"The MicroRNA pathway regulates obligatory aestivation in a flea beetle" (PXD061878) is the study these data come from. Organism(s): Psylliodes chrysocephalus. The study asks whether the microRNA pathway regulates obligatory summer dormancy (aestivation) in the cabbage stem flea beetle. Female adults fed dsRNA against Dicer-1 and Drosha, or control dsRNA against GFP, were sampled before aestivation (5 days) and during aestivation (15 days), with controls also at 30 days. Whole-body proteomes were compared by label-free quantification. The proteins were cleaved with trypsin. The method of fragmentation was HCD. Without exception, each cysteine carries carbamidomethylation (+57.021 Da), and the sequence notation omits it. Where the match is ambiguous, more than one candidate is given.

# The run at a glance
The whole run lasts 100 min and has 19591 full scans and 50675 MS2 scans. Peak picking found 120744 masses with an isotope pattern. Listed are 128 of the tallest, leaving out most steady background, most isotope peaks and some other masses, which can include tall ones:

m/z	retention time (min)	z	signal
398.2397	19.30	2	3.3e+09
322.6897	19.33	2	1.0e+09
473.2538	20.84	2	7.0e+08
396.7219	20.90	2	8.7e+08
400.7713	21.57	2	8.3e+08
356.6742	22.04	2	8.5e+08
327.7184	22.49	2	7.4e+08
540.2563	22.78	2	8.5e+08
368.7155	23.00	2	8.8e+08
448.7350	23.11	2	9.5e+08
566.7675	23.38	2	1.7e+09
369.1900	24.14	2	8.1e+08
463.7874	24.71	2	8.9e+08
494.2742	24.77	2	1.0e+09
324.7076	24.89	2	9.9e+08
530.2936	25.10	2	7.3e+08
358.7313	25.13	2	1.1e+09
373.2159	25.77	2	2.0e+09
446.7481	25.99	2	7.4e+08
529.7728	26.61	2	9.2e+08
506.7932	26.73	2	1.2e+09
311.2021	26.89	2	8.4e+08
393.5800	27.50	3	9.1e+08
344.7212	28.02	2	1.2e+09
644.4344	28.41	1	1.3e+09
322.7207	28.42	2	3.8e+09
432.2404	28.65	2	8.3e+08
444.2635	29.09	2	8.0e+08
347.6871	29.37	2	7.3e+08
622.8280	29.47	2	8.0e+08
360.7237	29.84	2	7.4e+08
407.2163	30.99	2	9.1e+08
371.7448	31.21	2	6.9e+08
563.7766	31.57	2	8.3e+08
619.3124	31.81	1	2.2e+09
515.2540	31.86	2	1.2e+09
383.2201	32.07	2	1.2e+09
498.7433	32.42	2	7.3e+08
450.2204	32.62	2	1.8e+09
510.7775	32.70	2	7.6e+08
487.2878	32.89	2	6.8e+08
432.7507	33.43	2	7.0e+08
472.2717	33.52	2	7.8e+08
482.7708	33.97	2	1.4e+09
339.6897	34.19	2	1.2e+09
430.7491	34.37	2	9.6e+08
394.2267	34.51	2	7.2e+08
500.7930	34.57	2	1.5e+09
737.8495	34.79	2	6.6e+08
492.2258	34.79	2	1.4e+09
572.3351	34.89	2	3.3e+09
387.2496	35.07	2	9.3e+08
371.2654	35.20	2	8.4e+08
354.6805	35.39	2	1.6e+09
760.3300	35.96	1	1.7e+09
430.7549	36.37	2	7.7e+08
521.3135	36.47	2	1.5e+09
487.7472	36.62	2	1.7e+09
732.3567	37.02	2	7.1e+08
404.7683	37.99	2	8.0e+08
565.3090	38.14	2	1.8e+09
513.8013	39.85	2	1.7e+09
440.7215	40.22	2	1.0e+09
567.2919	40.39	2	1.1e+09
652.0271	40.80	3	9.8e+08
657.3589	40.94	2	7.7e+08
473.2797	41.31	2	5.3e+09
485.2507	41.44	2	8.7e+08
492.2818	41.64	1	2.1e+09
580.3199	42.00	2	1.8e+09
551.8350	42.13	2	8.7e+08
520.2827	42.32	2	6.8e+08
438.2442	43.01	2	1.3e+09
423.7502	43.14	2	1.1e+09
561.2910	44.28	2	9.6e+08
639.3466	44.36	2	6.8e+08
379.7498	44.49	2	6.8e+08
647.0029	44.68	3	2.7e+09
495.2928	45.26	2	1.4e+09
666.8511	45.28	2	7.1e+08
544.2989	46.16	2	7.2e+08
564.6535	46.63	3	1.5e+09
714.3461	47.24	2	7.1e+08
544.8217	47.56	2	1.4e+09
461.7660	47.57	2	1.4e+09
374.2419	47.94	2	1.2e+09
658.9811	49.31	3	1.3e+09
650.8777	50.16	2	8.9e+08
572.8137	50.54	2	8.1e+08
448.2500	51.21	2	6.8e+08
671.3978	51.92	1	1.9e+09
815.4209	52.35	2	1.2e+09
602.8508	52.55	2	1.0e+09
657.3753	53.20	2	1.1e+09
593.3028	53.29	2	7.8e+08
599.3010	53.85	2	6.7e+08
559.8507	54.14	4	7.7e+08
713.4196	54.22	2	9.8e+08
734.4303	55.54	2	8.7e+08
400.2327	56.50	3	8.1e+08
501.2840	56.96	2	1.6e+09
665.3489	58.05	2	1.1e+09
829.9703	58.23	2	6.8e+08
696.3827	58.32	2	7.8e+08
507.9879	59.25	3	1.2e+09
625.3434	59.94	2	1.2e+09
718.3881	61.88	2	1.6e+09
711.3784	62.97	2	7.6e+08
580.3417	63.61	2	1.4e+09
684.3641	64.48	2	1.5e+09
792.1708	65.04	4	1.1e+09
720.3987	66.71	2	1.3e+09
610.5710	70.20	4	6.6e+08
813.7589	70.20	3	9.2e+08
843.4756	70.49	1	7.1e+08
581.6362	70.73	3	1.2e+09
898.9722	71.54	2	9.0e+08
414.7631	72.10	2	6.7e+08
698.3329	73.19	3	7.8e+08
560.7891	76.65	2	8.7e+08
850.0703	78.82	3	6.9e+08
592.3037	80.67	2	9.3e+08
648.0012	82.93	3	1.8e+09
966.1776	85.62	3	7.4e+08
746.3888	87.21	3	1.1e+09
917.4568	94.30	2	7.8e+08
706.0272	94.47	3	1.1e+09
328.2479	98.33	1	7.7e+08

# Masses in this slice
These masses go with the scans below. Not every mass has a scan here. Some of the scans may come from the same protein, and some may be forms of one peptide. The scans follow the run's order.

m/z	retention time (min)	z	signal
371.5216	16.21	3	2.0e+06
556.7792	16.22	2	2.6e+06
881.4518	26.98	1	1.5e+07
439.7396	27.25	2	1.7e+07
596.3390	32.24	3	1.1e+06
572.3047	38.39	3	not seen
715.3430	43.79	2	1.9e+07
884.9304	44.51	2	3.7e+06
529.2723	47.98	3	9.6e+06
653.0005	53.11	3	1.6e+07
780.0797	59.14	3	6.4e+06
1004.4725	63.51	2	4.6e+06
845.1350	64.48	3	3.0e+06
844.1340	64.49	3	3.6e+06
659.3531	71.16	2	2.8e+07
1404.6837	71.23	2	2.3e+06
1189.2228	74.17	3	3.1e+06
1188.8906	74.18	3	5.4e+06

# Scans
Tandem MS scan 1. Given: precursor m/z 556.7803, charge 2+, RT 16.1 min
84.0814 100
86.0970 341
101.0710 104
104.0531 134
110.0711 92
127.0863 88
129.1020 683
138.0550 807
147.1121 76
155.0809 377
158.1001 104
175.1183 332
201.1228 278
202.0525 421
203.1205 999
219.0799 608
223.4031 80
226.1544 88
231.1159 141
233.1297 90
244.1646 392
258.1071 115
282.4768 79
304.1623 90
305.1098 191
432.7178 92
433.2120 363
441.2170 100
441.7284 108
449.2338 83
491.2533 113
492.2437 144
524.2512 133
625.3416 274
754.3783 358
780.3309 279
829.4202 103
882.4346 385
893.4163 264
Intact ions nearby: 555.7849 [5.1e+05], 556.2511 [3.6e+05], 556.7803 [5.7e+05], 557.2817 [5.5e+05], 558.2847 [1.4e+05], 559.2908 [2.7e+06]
Fragment ions: 86.0970 (immonium L/I); 101.0710 (immonium Q); 104.0531 (immonium M); 110.0711 (immonium H); 175.1183 (y1); 203.1205 (a2); 231.1159 (b2); 258.1071 (internal QE); 304.1623 (y2); 432.7178 (y7-H2O++); 433.2120 (y7-NH3++); 441.2170 (y3); 441.7284 (y7++); 491.2533 (y8++); 625.3416 (y5); 754.3783 (y6); 882.4346 (y7)
Candidate peptides:
* MVQEALHER (prob. 99%)

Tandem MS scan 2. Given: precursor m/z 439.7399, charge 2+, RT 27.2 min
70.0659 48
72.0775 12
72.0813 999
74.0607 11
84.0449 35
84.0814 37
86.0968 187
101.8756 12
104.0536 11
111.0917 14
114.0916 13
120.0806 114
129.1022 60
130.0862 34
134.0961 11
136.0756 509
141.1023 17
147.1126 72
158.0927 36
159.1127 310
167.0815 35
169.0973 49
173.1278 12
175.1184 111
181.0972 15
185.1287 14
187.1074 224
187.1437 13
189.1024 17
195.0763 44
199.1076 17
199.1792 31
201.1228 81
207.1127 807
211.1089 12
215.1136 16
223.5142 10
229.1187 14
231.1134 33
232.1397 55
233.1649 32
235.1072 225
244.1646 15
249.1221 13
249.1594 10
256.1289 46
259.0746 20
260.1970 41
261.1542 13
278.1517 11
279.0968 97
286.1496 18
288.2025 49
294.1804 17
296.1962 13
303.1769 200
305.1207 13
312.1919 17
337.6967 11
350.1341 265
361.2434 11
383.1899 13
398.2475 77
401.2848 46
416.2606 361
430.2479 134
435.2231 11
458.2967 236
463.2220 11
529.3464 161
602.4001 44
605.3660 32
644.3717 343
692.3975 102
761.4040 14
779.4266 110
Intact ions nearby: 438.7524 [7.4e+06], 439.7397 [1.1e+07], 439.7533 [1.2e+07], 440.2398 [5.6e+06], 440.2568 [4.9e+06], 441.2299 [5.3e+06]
Fragment ions: 86.0968 (immonium L/I); 136.0756 (immonium Y); 158.0927 (y1-NH3); 175.1184 (y1); 185.1287 (internal IA); 201.1228 (internal DI-CO); 207.1127 (a2); 215.1136 (y2-NH3); 229.1187 (internal DI); 232.1397 (y2); 235.1072 (b2); 279.0968 (internal YD); 286.1496 (y3-NH3); 303.1769 (y3); 350.1341 (b3); 398.2475 (y4-H2O); 416.2606 (y4); 435.2231 (a4); 463.2220 (b4); 529.3464 (y5); 644.3717 (y6)
Candidate peptides:
* AYDIIAGR (prob. 99%)

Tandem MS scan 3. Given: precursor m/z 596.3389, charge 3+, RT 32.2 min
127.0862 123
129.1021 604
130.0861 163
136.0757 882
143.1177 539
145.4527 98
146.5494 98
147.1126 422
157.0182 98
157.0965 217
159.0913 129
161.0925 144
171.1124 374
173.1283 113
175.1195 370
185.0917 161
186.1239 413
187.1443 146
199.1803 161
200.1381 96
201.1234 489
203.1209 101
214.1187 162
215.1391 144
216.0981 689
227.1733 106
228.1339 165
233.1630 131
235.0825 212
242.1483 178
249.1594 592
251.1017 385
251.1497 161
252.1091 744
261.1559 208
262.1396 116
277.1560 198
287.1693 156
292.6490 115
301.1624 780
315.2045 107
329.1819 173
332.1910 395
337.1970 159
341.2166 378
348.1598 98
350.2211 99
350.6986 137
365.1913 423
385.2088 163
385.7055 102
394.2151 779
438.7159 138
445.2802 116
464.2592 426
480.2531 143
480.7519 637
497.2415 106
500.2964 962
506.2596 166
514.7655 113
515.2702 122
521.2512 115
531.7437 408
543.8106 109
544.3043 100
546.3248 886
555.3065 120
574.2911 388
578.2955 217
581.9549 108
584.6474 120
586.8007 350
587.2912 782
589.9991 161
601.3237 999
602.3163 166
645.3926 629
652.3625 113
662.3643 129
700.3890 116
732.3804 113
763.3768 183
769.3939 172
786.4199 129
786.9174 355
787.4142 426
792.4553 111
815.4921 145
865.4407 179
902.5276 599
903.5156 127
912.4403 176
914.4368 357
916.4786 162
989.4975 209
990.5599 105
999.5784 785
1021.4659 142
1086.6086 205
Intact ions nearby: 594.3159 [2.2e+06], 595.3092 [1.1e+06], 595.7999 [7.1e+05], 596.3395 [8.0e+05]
Fragment ions: 129.1021 (y1-H2O); 130.0861 (y1-NH3); 143.1177 (internal GL-CO); 147.1126 (y1); 157.0965 (internal SP-CO); 171.1124 (internal GL); 173.1283 (internal VT-CO); 185.0917 (internal SP); 186.1239 (y2-H2O); 187.1443 (internal TI-CO); 201.1234 (internal VT); 215.1391 (internal TI); 235.0825 (b2-NH3); 242.1483 (internal IAG); 251.1497 (internal HI); 252.1091 (b2); 261.1559 (y3); 292.6490 (b5-NH3++); 301.1624 (b5++); 332.1910 (y4); 337.1970 (a3); 348.1598 (b3-NH3); 350.2211 (internal HIV); 350.6986 (b6++); 365.1913 (b3); 385.2088 (b7-H2O++); 385.7055 (b7-NH3++); 394.2151 (b7++); 445.2802 (y5); 464.2592 (b4); 500.2964 (y11++); 506.2596 (b10-NH3++); 514.7655 (b10++); 515.2702 (b10++ iso1); 543.8106 (y12++); 546.3248 (y6); 589.9991 (prec-H2O+++); 601.3237 (b5); 645.3926 (y7); 662.3643 (b13-H2O++); 700.3890 (b6); 787.4142 (b7); 815.4921 (y9); 902.5276 (y10); 999.5784 (y11); 1086.6086 (y12)
Candidate peptides:
* NHIVHVSPSGLVTIAGGK isolated at M+1 (prob. 99%)

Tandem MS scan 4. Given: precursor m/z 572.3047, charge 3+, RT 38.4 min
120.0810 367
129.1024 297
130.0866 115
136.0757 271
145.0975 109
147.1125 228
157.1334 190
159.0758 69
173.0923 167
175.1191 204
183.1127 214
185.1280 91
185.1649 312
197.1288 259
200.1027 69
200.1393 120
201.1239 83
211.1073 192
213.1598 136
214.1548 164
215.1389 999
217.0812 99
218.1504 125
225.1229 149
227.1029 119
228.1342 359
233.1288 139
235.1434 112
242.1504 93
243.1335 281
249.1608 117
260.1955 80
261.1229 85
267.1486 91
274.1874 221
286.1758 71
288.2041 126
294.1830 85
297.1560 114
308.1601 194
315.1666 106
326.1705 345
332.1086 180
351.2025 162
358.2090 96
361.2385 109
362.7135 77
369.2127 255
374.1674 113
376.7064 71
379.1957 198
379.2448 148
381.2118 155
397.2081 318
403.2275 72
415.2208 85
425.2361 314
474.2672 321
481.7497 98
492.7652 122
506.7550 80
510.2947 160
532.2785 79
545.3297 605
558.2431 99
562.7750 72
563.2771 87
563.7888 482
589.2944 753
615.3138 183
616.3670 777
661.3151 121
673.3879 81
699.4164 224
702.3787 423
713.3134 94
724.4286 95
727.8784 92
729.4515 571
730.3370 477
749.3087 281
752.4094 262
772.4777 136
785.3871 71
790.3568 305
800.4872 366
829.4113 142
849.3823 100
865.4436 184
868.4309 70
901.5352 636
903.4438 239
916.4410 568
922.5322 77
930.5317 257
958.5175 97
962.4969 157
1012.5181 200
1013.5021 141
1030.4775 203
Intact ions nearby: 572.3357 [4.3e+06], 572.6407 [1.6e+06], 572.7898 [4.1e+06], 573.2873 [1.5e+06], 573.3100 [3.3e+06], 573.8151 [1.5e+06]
Fragment ions: 120.0810 (immonium F); 136.0757 (immonium Y); 175.1191 (y1); 274.1874 (y2); 361.2385 (b3-H2O); 376.7064 (b6++); 379.2448 (b3); 403.2275 (y3); 425.2361 (b7++); 474.2672 (y4); 481.7497 (y8++); 589.2944 (y5); 702.3787 (y6); 752.4094 (b6); 865.4436 (y7); 962.4969 (y8); 1012.5181 (b8)
Candidate peptides:
* KLHPEFPYIDAEVR isolated at M+1 (prob. 99%)

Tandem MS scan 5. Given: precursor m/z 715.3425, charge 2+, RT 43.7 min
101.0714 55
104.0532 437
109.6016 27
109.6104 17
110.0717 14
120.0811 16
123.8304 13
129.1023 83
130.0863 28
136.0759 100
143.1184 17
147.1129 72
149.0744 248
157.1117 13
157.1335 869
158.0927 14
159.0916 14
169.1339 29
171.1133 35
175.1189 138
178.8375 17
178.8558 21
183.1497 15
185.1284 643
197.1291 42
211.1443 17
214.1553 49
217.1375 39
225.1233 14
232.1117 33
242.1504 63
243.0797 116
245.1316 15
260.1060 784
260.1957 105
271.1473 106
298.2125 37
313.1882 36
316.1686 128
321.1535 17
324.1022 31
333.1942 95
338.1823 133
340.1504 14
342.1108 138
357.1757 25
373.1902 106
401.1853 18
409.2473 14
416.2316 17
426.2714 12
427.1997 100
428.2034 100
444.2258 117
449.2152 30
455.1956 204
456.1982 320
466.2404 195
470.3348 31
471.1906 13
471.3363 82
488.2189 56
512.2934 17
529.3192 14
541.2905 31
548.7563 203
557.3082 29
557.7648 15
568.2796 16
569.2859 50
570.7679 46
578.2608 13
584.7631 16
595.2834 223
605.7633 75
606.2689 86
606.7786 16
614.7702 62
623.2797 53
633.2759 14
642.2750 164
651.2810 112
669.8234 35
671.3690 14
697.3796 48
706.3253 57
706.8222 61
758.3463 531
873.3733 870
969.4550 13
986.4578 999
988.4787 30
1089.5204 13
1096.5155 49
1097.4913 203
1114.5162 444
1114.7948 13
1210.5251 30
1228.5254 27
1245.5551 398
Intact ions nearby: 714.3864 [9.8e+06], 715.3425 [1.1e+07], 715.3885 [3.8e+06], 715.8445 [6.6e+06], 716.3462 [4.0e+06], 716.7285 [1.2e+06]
Fragment ions: 101.0714 (immonium Q); 104.0532 (immonium M); 136.0759 (immonium Y); 157.1335 (a2); 158.0927 (y1-NH3); 175.1189 (y1); 185.1284 (b2); 214.1553 (internal QL-CO); 217.1375 (internal IM-CO); 232.1117 (internal MQ-CO); 242.1504 (internal QL); 245.1316 (internal IM); 260.1060 (internal MQ); 316.1686 (b3); 321.1535 (y2-NH3); 338.1823 (y2); 357.1757 (internal QLD); 373.1902 (internal IMQ); 416.2316 (a4); 427.1997 (b4-NH3); 444.2258 (b4); 449.2152 (y3-NH3); 466.2404 (y3); 488.2189 (internal MQLD); 529.3192 (a5); 548.7563 (y8-H2O++); 557.3082 (b5); 557.7648 (y8++); 578.2608 (y4-NH3); 595.2834 (y4); 614.7702 (y9-NH3++); 623.2797 (y9++); 706.8222 (prec-NH3++); 758.3463 (y5); 873.3733 (y6); 986.4578 (y7); 1096.5155 (y8-H2O); 1097.4913 (y8-NH3); 1114.5162 (y8); 1228.5254 (y9-NH3); 1245.5551 (y9)
Candidate peptides:
* AIMQLDYEQYR (prob. 99%)

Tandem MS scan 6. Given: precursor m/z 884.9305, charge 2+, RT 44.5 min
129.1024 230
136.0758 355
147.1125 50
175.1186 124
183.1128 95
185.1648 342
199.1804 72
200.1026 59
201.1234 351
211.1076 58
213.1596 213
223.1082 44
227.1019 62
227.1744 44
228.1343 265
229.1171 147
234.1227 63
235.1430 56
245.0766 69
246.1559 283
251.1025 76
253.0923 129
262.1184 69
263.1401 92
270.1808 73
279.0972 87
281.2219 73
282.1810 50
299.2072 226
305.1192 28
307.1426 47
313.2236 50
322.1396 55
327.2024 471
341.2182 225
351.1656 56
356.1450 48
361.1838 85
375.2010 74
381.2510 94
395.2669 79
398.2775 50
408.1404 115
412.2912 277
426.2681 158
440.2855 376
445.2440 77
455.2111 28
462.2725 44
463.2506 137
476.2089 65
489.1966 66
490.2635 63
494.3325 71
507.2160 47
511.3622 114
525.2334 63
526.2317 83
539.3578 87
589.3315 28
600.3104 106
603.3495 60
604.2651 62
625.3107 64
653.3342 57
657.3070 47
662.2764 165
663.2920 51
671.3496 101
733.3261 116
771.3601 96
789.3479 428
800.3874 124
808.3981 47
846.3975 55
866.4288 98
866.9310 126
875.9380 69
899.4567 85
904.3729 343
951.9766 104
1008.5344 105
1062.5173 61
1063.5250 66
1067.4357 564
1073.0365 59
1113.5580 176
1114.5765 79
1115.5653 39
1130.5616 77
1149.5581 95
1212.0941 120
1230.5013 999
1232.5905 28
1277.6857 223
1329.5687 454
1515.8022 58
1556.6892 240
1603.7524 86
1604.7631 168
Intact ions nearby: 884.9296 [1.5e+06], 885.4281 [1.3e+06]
Fragment ions: 136.0758 (immonium Y); 175.1186 (y1); 185.1648 (a2); 213.1596 (b2); 228.1343 (internal GGL); 235.1430 (internal VY-CO); 246.1559 (y2); 251.1025 (internal YD-CO); 263.1401 (internal VY); 270.1808 (b3); 279.0972 (internal YD); 299.2072 (a4); 327.2024 (b4); 361.1838 (y3); 412.2912 (a5); 440.2855 (b5); 476.2089 (y4); 511.3622 (a6); 539.3578 (b6); 604.2651 (y5); 789.3479 (y7); 904.3729 (y8); 1067.4357 (y9); 1230.5013 (y10); 1329.5687 (y11); 1556.6892 (y14)
Candidate peptides:
* LVGGLVYYDGQQDDAR (prob. 99%)

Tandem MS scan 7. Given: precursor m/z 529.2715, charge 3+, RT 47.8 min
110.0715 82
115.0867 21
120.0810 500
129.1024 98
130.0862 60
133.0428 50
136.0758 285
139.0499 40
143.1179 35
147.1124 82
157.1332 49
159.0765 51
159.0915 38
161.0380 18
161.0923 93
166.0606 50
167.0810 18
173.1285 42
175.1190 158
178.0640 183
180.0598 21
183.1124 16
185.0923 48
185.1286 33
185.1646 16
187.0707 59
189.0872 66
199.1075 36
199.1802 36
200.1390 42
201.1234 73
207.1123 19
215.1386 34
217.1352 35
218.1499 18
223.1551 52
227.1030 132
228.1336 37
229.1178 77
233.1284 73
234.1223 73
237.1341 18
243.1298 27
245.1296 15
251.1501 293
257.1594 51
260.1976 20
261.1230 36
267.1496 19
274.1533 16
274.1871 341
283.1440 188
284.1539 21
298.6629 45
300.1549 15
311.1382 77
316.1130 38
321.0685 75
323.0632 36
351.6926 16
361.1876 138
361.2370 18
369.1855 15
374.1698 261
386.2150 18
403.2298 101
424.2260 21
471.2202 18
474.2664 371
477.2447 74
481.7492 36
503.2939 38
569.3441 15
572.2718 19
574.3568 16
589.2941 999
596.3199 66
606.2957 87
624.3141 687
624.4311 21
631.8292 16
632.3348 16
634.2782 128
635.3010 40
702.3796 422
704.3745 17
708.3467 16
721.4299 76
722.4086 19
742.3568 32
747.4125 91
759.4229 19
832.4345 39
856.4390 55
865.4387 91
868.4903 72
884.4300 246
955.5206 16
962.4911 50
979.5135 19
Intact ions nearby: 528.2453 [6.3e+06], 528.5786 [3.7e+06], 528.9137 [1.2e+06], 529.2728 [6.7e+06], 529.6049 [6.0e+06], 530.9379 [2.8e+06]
Fragment ions: 110.0715 (immonium H); 120.0810 (immonium F); 136.0758 (immonium Y); 159.0765 (internal DA-CO); 175.1190 (y1); 187.0707 (internal DA); 199.1075 (internal PE-CO); 201.1234 (internal ID-CO); 217.1352 (internal FP-CO); 223.1551 (a2); 227.1030 (internal PE); 229.1178 (internal ID); 233.1284 (internal PY-CO); 245.1296 (internal FP); 251.1501 (b2); 257.1594 (y2-NH3); 261.1230 (internal PY); 274.1871 (y2); 300.1549 (internal IDA); 316.1130 (internal DAE); 351.6926 (y6++); 361.1876 (b6++); 374.1698 (internal PEF); 403.2298 (y3); 471.2202 (internal PEFP); 474.2664 (y4); 477.2447 (b4); 481.7492 (y8++); 572.2718 (y5-NH3); 589.2941 (y5); 596.3199 (a5); 624.3141 (b5); 702.3796 (y6); 856.4390 (a7); 865.4387 (y7); 884.4300 (b7); 962.4911 (y8)
Candidate peptides:
* LHPEFPYIDAEVR (prob. 99%)

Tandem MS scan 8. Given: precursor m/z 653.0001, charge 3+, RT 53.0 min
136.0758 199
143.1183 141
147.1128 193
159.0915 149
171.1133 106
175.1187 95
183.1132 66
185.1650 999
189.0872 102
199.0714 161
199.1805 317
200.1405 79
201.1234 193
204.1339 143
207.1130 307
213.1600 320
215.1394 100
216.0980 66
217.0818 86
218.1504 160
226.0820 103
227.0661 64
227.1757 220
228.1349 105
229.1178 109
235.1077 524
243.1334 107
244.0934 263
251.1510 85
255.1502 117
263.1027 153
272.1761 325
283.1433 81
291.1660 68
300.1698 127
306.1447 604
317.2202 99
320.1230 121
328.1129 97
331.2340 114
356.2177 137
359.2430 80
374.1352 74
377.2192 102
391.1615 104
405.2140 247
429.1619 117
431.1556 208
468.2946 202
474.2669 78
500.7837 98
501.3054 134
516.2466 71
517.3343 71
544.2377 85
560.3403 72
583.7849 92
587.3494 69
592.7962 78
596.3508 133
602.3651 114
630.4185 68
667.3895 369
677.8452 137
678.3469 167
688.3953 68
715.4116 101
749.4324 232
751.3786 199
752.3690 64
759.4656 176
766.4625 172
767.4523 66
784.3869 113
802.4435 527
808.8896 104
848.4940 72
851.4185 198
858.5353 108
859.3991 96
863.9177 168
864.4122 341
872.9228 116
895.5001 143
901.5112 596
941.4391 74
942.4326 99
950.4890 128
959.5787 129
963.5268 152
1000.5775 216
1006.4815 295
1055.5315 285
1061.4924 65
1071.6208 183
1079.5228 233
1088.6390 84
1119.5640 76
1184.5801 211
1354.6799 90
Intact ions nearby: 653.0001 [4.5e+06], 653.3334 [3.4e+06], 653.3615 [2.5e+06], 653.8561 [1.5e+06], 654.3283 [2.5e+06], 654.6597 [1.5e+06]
Fragment ions: 147.1128 (y1); 185.1650 (a2); 200.1405 (y2-H2O); 201.1234 (y2-NH3); 213.1600 (b2); 218.1504 (y2); 320.1230 (internal DFG); 331.2340 (y3); 391.1615 (internal QDF); 468.2946 (y4); 583.7849 (y10-H2O++); 592.7962 (y10++); 596.3508 (y5); 667.3895 (y6); 677.8452 (y12++); 678.3469 (y12++ iso1); 749.4324 (y7-NH3); 751.3786 (y13++); 766.4625 (y7); 808.8896 (y14++); 863.9177 (y15-H2O++); 864.4122 (y15-NH3++); 872.9228 (y15++); 895.5001 (y8); 1055.5315 (y9); 1184.5801 (y10); 1354.6799 (y12)
Candidate peptides:
* LVQDFGLECEVAQHLAK (prob. 99%)
Likely interfering peptide: WLFNDEPISGK/2 at m/z 653.33, with 204.1339 (y2); 291.1660 (y3); 300.1698 (b2); 501.3054 (y5); 1006.4815 (y9); 1119.5640 (y10)

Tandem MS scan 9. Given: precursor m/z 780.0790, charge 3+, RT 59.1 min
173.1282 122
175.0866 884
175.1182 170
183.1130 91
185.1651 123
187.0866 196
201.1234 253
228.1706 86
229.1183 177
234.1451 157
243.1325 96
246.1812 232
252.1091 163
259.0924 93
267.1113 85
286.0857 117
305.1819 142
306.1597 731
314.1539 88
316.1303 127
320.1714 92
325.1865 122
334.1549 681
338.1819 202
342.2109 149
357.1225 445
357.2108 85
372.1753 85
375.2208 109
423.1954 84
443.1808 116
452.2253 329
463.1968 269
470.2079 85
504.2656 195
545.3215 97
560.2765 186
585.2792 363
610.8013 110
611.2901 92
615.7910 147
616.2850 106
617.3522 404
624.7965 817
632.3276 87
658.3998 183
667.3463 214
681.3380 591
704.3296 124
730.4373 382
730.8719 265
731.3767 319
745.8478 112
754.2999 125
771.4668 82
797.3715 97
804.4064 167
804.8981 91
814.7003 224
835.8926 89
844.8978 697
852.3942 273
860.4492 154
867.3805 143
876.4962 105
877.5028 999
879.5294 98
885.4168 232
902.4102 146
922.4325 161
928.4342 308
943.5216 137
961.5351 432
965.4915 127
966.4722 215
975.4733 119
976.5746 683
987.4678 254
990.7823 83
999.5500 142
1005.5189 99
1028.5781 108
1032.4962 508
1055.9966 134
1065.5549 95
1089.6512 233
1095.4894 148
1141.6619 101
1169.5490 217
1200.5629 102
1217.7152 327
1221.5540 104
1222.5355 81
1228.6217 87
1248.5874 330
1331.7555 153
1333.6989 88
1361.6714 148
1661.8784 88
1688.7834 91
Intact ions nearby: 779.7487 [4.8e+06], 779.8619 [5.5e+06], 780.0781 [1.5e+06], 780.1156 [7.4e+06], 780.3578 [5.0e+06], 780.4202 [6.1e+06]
Fragment ions: 173.1282 (a2); 183.1130 (b2-H2O); 201.1234 (b2); 228.1706 (y2-H2O); 246.1812 (y2); 320.1714 (b3-H2O); 338.1819 (b3); 357.2108 (y3-H2O); 372.1753 (internal LEE); 375.2208 (y3); 452.2253 (b4); 504.2656 (y4); 560.2765 (b10++); 615.7910 (b11-H2O++); 616.2850 (b11-NH3++); 617.3522 (y5); 624.7965 (b11++); 681.3380 (b12++); 730.4373 (y6); 730.8719 (b13++); 731.3767 (b13++ iso1); 804.4064 (b14++); 877.5028 (y7); 976.5746 (y8); 1089.6512 (y9); 1248.5874 (b11); 1361.6714 (b12)
Candidate peptides:
* VTHNPKPTEDEIVFILEEVK isolated at M+1 (prob. 90%)

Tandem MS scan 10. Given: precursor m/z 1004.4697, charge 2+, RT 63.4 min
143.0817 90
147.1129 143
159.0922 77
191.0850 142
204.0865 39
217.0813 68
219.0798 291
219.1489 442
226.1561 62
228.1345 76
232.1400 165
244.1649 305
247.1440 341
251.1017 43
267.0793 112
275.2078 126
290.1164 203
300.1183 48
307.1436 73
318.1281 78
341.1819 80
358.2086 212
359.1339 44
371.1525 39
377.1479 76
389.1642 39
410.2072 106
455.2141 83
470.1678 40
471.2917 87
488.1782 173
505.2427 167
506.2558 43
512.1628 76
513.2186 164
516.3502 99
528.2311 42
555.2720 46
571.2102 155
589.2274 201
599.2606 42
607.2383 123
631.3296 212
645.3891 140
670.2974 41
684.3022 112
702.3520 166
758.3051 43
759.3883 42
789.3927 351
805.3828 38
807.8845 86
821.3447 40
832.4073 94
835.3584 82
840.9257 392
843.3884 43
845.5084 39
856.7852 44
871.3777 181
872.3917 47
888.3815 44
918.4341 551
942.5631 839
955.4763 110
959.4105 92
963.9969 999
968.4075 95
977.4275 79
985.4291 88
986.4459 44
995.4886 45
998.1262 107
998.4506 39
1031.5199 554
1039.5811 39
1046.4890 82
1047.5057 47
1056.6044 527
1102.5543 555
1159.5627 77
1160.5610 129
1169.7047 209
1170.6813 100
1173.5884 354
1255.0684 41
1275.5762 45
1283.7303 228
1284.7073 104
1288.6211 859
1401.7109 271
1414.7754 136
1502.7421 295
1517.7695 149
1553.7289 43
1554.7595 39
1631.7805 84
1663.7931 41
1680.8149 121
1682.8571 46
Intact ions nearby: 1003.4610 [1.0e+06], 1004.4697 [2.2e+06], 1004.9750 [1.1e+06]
Fragment ions: 143.0817 (internal AA); 147.1129 (y1); 191.0850 (a2); 217.0813 (internal SE); 219.0798 (b2); 226.1561 (y2-H2O); 228.1345 (internal LN); 244.1649 (y2); 290.1164 (b3); 300.1183 (internal SET-H2O); 318.1281 (internal SET); 341.1819 (y3-NH3); 358.2086 (y3); 359.1339 (b4-H2O); 377.1479 (b4); 389.1642 (internal ASET); 471.2917 (y4); 488.1782 (b5-H2O); 589.2274 (b6-H2O); 607.2383 (b6); 631.3296 (y5); 702.3520 (y6); 789.3927 (y7); 807.8845 (y15-NH3++); 835.3584 (b8); 888.3815 (b9-H2O); 918.4341 (y8); 959.4105 (b10-H2O); 977.4275 (b10); 1031.5199 (y9); 1102.5543 (y10); 1173.5884 (y11); 1288.6211 (y12); 1401.7109 (y13); 1502.7421 (y14); 1631.7805 (y15)
Candidate peptides:
* SMASETIDAAIESACLNPK (prob. 99%)

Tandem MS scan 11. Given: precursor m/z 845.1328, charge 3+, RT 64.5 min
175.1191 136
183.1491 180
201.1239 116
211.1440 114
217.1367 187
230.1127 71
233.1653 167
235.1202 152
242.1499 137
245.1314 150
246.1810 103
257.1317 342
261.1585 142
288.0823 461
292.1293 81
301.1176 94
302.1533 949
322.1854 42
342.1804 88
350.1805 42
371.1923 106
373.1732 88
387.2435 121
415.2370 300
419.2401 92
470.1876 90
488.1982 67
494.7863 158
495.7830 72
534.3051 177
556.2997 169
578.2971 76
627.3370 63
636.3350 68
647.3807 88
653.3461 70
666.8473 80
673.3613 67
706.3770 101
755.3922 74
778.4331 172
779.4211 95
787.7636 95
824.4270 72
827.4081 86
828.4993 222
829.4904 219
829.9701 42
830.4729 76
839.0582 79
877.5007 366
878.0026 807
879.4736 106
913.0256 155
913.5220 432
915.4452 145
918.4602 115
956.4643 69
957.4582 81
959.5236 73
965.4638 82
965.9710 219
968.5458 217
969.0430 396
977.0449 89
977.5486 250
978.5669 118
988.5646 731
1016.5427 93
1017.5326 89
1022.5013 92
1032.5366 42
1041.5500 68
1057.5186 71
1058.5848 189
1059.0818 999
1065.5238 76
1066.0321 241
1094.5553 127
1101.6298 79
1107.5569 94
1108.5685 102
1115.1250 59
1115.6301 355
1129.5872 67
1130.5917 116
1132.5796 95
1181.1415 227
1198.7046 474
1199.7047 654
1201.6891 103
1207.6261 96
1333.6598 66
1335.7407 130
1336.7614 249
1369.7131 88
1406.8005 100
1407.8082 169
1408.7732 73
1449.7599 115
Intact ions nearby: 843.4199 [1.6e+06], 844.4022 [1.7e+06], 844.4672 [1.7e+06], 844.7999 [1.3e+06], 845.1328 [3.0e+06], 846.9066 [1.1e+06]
Fragment ions: 175.1191 (y1); 302.1533 (b3); 322.1854 (internal HLA); 387.2435 (a4); 415.2370 (b4); 419.2401 (y3-H2O); 494.7863 (y8++); 534.3051 (y4); 556.2997 (internal PHLAH); 578.2971 (b5); 647.3807 (y5); 666.8473 (b12++); 706.3770 (b13-H2O++); 778.4331 (y6); 877.5007 (y15++); 878.0026 (y15++ iso1); 913.0256 (y16++); 913.5220 (y16++ iso1); 968.5458 (y17-NH3++); 969.0430 (y17-NH3++ iso1); 977.0449 (y17++); 977.5486 (y17++ iso1); 988.5646 (y8); 1058.5848 (y18++); 1059.0818 (y18++ iso1); 1107.5569 (b10-NH3); 1108.5685 (b10-NH3 iso1); 1115.1250 (y19++); 1115.6301 (y19++ iso1); 1198.7046 (y10); 1199.7047 (y10 iso1); 1335.7407 (y11); 1406.8005 (y12); 1407.8082 (y12 iso1)
Candidate peptides:
* AVMLYQAPHLAHPLPIMLPVYR isolated at M+3 (prob. 85%)
* AVMLYQ(deam)APHLAHPLPIMLPVYR isolated at M+2 (prob. 15%)

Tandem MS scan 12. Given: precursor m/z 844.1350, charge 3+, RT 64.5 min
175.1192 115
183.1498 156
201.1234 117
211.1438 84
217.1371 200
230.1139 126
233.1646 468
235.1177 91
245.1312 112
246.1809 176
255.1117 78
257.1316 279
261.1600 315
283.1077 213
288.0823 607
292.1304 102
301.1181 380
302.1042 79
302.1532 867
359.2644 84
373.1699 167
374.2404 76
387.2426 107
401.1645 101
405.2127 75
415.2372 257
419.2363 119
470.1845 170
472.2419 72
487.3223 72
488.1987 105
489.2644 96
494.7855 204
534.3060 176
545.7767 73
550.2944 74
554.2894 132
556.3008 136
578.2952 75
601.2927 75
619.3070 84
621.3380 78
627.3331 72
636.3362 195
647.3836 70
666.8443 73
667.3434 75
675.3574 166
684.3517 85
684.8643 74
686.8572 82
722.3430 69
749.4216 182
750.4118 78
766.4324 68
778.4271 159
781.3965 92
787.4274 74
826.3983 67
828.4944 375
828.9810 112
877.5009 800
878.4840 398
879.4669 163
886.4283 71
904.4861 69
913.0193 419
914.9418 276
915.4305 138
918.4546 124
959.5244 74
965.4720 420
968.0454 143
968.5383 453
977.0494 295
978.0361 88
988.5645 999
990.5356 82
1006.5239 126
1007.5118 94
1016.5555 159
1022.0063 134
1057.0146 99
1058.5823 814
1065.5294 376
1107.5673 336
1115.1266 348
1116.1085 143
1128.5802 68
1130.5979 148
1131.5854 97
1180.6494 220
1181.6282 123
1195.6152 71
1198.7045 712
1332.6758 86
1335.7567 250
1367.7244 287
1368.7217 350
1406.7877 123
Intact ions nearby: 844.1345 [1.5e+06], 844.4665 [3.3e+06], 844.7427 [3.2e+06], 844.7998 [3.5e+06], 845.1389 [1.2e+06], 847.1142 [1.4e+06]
Fragment ions: 175.1192 (y1); 183.1498 (internal PL-CO); 211.1438 (internal PL); 217.1371 (internal ML-CO); 235.1177 (internal PH); 245.1312 (internal ML); 292.1304 (internal YQ); 302.1532 (b3); 387.2426 (a4); 405.2127 (internal LYQ); 415.2372 (b4); 494.7855 (y8++); 534.3060 (y4); 554.2894 (b10-NH3++); 556.3008 (internal PHLAH); 578.2952 (b5); 647.3836 (y5); 666.8443 (b12++); 667.3434 (b12++ iso1); 778.4271 (y6); 787.4274 (y20+++); 828.9810 (y14++); 877.5009 (y15++); 913.0193 (y16++); 968.5383 (y17-NH3++); 977.0494 (y17++); 988.5645 (y8); 990.5356 (b18-NH3++); 1058.5823 (y18++); 1107.5673 (b10-NH3); 1115.1266 (y19++); 1180.6494 (y20++); 1195.6152 (b11); 1198.7045 (y10); 1332.6758 (b12); 1335.7567 (y11); 1406.7877 (y12)
Candidate peptides:
* AVMLYQAPHLAHPLPIMLPVYR (prob. 99%)

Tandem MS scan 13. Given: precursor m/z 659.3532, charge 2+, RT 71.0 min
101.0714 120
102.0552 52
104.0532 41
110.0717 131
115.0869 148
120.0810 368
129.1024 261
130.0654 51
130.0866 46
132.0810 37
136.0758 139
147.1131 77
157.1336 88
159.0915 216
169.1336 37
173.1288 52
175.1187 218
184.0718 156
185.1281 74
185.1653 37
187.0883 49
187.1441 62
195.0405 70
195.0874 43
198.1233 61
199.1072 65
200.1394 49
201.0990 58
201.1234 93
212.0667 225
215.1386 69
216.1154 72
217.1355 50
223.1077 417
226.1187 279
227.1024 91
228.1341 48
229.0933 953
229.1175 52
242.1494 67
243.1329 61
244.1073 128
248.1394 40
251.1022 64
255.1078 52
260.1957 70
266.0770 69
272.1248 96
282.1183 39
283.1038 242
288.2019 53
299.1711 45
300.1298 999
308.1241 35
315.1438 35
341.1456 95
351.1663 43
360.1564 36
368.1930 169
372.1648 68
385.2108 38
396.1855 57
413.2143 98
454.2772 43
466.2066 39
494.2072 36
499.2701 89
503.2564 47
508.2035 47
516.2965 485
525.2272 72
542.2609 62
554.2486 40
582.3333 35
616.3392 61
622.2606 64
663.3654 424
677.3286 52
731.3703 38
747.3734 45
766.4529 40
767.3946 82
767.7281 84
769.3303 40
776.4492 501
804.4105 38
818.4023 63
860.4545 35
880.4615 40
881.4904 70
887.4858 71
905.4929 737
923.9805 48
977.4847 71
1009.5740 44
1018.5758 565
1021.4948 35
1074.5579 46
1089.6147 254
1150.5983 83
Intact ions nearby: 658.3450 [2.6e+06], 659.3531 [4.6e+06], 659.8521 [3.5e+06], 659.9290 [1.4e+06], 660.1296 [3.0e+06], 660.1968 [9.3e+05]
Fragment ions: 102.0552 (immonium E); 104.0532 (immonium M); 120.0810 (immonium F); 157.1336 (internal AL-CO); 175.1187 (y1); 185.1281 (internal AL); 201.0990 (a2); 212.0667 (b2-NH3); 215.1386 (internal LE-CO); 229.0933 (b2); 243.1329 (internal LE); 282.1183 (b3-H2O); 283.1038 (b3-NH3); 288.2019 (y2); 299.1711 (internal NAL); 300.1298 (b3); 396.1855 (b4-NH3); 413.2143 (b4); 499.2701 (y4-NH3); 516.2965 (y4); 525.2272 (b5-NH3); 542.2609 (b5); 663.3654 (y5); 776.4492 (y6); 887.4858 (y7-H2O); 905.4929 (y7); 1018.5758 (y8); 1089.6147 (y9)
Candidate peptides:
* NNALELFPMLR (prob. 99%)
Likely interfering peptide: SYGWQFPQPENISHNWEALKDAIQGHIK/5 at m/z 659.53, with 147.1131 (y1); 251.1022 (b2); 260.1957 (y2); 308.1241 (b3); 454.2772 (y4); 494.2072 (b4); 582.3333 (y5); 622.2606 (b5); 766.4529 (y7); 769.3303 (b6); 881.4904 (y8); 1009.5740 (y9)

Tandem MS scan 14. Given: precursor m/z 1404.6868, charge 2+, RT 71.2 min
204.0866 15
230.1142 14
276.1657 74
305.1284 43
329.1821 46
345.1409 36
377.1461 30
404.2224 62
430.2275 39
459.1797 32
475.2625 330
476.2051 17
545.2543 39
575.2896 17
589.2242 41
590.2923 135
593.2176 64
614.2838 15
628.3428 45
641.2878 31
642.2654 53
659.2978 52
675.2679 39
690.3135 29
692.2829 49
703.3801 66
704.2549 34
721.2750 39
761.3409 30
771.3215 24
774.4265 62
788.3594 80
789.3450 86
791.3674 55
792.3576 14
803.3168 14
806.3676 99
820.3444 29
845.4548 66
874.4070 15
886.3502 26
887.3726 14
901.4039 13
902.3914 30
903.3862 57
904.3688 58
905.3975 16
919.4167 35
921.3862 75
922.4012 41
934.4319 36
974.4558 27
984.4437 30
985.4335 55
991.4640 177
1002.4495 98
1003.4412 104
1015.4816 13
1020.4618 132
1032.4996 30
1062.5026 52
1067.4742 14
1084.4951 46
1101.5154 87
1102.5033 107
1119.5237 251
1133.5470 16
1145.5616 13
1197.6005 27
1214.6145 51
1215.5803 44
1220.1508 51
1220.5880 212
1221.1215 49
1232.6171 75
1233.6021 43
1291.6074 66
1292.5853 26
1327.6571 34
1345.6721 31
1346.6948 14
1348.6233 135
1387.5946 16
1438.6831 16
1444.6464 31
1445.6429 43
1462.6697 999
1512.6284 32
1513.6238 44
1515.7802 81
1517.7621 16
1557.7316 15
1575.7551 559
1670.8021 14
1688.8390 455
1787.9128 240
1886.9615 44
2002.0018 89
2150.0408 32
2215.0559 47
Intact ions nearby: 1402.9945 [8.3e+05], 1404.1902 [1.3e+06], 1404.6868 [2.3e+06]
Fragment ions: 230.1142 (internal QT); 276.1657 (y2); 329.1821 (b3); 345.1409 (internal QTD); 377.1461 (internal DNF); 404.2224 (y3); 430.2275 (b4); 459.1797 (internal QTDN); 475.2625 (y4); 545.2543 (b5); 590.2923 (y5); 641.2878 (b6-H2O); 642.2654 (b6-NH3); 659.2978 (b6); 703.3801 (y6); 788.3594 (b7-H2O); 789.3450 (b7-NH3); 806.3676 (b7); 903.3862 (b8-H2O); 904.3688 (b8-NH3); 921.3862 (b8); 934.4319 (y8); 991.4640 (y9); 1002.4495 (b9-H2O); 1003.4412 (b9-NH3); 1020.4618 (b9); 1062.5026 (y10); 1101.5154 (b10-H2O); 1102.5033 (b10-NH3); 1119.5237 (b10); 1214.6145 (b11-H2O); 1215.5803 (b11-NH3); 1220.5880 (y12); 1232.6171 (b11); 1291.6074 (y13); 1348.6233 (y14); 1444.6464 (y16-H2O); 1445.6429 (y16-NH3); 1462.6697 (y16); 1557.7316 (y17-H2O); 1575.7551 (y17); 1670.8021 (y18-H2O); 1688.8390 (b17); 1787.9128 (y19); 1886.9615 (y20); 2002.0018 (y21)
Candidate peptides:
* SLQTDNFDVVIIGGGATGAGCALDAQTR isolated at M+1 (prob. 99%)

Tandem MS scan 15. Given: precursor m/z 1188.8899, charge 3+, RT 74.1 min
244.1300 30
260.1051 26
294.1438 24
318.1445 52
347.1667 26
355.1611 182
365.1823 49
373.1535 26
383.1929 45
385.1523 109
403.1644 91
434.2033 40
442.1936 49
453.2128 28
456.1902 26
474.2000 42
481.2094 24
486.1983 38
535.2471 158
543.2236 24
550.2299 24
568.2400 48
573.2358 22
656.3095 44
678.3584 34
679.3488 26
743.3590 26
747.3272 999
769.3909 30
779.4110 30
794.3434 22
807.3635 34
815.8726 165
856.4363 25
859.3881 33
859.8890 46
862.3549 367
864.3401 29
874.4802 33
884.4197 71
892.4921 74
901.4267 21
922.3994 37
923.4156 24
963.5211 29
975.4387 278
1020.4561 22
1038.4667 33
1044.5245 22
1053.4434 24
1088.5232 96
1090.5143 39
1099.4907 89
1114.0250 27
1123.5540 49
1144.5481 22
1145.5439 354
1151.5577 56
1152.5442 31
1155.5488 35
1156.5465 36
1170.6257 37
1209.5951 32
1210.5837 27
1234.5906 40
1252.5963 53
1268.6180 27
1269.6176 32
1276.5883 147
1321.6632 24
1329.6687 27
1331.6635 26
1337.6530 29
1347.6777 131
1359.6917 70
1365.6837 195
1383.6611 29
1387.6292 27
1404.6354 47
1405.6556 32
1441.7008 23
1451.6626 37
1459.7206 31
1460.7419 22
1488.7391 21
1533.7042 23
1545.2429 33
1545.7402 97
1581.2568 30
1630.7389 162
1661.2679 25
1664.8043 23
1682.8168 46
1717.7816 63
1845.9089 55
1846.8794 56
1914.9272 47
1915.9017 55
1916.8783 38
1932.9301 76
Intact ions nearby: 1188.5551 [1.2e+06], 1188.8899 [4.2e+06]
Fragment ions: 244.1300 (internal SGV); 260.1051 (internal QM); 318.1445 (internal PGY); 347.1667 (y3); 355.1611 (internal PEQ); 385.1523 (b3-H2O); 403.1644 (b3); 434.2033 (y4); 442.1936 (internal SPEQ); 456.1902 (b4-H2O); 474.2000 (b4); 481.2094 (internal PGYY); 486.1983 (internal PEQM); 535.2471 (y5); 543.2236 (internal PEQMG); 568.2400 (internal PGYYS); 656.3095 (internal PEQMGL); 747.3272 (y7); 807.3635 (y15-NH3++); 815.8726 (y15++); 859.3881 (y16++); 859.8890 (y16++ iso1); 862.3549 (y8); 975.4387 (y9); 1020.4561 (b10-H2O); 1038.4667 (b10); 1088.5232 (y10); 1099.4907 (y20++); 1123.5540 (a11); 1145.5439 (y11); 1151.5577 (b11); 1234.5906 (b12-H2O); 1252.5963 (b12); 1276.5883 (y12); 1347.6777 (b13-H2O); 1365.6837 (b13); 1387.6292 (y13-NH3); 1404.6354 (y13); 1533.7042 (y14); 1545.2429 (y29++); 1545.7402 (y29++ iso1); 1630.7389 (y15); 1664.8043 (b16-H2O); 1682.8168 (b16); 1717.7816 (y16); 1914.9272 (b18-H2O); 1932.9301 (b18)
Candidate peptides:
* EICAPSSGVHITLPGYYSPEQMGLLDPDTSDGR isolated at M+2 (prob. 99%)

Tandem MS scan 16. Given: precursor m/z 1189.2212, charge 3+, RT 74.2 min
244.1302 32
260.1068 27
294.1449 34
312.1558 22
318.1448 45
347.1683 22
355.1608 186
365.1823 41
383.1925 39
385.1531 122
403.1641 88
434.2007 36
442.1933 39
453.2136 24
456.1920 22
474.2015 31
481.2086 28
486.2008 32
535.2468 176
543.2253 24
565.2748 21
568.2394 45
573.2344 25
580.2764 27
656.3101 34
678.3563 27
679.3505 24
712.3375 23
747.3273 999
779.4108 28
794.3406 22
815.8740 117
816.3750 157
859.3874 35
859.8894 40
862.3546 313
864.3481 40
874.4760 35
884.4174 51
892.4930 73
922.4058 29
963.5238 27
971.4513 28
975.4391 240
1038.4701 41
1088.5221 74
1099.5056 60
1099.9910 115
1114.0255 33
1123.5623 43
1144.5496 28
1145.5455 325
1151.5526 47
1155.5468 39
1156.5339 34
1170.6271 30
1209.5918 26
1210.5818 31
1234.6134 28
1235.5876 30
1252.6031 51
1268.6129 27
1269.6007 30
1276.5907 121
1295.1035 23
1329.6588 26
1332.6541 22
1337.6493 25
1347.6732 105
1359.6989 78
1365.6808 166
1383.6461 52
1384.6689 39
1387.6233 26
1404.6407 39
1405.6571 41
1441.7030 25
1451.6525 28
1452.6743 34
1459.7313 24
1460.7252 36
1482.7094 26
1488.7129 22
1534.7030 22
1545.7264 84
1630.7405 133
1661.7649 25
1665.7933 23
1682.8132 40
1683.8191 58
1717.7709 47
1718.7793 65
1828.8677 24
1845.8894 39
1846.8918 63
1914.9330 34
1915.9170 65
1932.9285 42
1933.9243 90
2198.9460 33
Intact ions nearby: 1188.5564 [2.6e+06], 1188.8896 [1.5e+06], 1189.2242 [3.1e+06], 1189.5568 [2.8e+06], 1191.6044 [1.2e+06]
Fragment ions: 244.1302 (internal SGV); 260.1068 (internal QM); 318.1448 (internal PGY); 347.1683 (y3); 355.1608 (internal PEQ); 385.1531 (b3-H2O); 403.1641 (b3); 434.2007 (y4); 442.1933 (internal SPEQ); 456.1920 (b4-H2O); 474.2015 (b4); 481.2086 (internal PGYY); 486.2008 (internal PEQM); 535.2468 (y5); 543.2253 (internal PEQMG); 565.2748 (internal PSSGVH); 568.2394 (internal PGYYS); 656.3101 (internal PEQMGL); 747.3273 (y7); 815.8740 (y15++); 816.3750 (y15++ iso1); 859.3874 (y16++); 859.8894 (y16++ iso1); 862.3546 (y8); 975.4391 (y9); 1038.4701 (b10); 1088.5221 (y10); 1123.5623 (a11); 1145.5455 (y11); 1151.5526 (b11); 1252.6031 (b12); 1276.5907 (y12); 1347.6732 (b13-H2O); 1365.6808 (b13); 1387.6233 (y13-NH3); 1404.6407 (y13); 1630.7405 (y15); 1682.8132 (b16); 1683.8191 (b16 iso1); 1717.7709 (y16); 1718.7793 (y16 iso1); 1845.8894 (b17); 1846.8918 (b17 iso1); 1932.9285 (b18); 1933.9243 (b18 iso1)
Candidate peptides:
* EICAPSSGVHITLPGYYSPEQMGLLDPDTSDGR isolated at M+3 (prob. 98%)

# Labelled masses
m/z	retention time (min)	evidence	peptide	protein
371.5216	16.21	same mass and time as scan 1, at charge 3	MVQEALHER	Glycerol-3-phosphate dehydrogenase (A0A9P0CNW8)
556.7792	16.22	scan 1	MVQEALHER	Glycerol-3-phosphate dehydrogenase (A0A9P0CNW8)
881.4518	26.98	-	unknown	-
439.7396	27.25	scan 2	AYDIIAGR	Glycerol-3-phosphate dehydrogenase (A0A9P0CNW8)
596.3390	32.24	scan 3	NHIVHVSPSGLVTIAGGK isolated at M+1	Glycerol-3-phosphate dehydrogenase (A0A9P0CNW8)
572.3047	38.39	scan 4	KLHPEFPYIDAEVR isolated at M+1	Glycerol-3-phosphate dehydrogenase (A0A9P0CNW8)
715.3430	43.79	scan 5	AIMQLDYEQYR	Glycerol-3-phosphate dehydrogenase (A0A9P0CNW8)
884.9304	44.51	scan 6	LVGGLVYYDGQQDDAR	Glycerol-3-phosphate dehydrogenase (A0A9P0CNW8)
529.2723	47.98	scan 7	LHPEFPYIDAEVR	Glycerol-3-phosphate dehydrogenase (A0A9P0CNW8)
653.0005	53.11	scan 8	LVQDFGLECEVAQHLAK	Glycerol-3-phosphate dehydrogenase (A0A9P0CNW8)
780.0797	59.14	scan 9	VTHNPKPTEDEIVFILEEVK isolated at M+1	Glycerol-3-phosphate dehydrogenase (A0A9P0CNW8)
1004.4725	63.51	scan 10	SMASETIDAAIESACLNPK	Glycerol-3-phosphate dehydrogenase (A0A9P0CNW8)
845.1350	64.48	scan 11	AVMLYQAPHLAHPLPIMLPVYR isolated at M+3	Glycerol-3-phosphate dehydrogenase (A0A9P0CNW8)
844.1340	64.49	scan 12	AVMLYQAPHLAHPLPIMLPVYR	Glycerol-3-phosphate dehydrogenase (A0A9P0CNW8)
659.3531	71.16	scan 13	NNALELFPMLR	Glycerol-3-phosphate dehydrogenase (A0A9P0CNW8)
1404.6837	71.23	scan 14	SLQTDNFDVVIIGGGATGAGCALDAQTR isolated at M+1	Glycerol-3-phosphate dehydrogenase (A0A9P0CNW8)
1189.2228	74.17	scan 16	EICAPSSGVHITLPGYYSPEQMGLLDPDTSDGR isolated at M+3	Glycerol-3-phosphate dehydrogenase (A0A9P0CNW8)
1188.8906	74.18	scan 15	EICAPSSGVHITLPGYYSPEQMGLLDPDTSDGR isolated at M+2	Glycerol-3-phosphate dehydrogenase (A0A9P0CNW8)

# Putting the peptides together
- Scans 1, 2, 3, 4, 5, 6, 7, 8, 9, 10, 11, 12, 13, 14, 15 and 16: 14 peptides of Glycerol-3-phosphate dehydrogenase (PSYICH_LOCUS5953, A0A9P0CNW8). These scans cover residues 61-88, 122-163, 176-183, 195-205, 209-224, 302-334, 356-375, 414-431, 437-455, 480-496 and 522-535 of its 727 residues.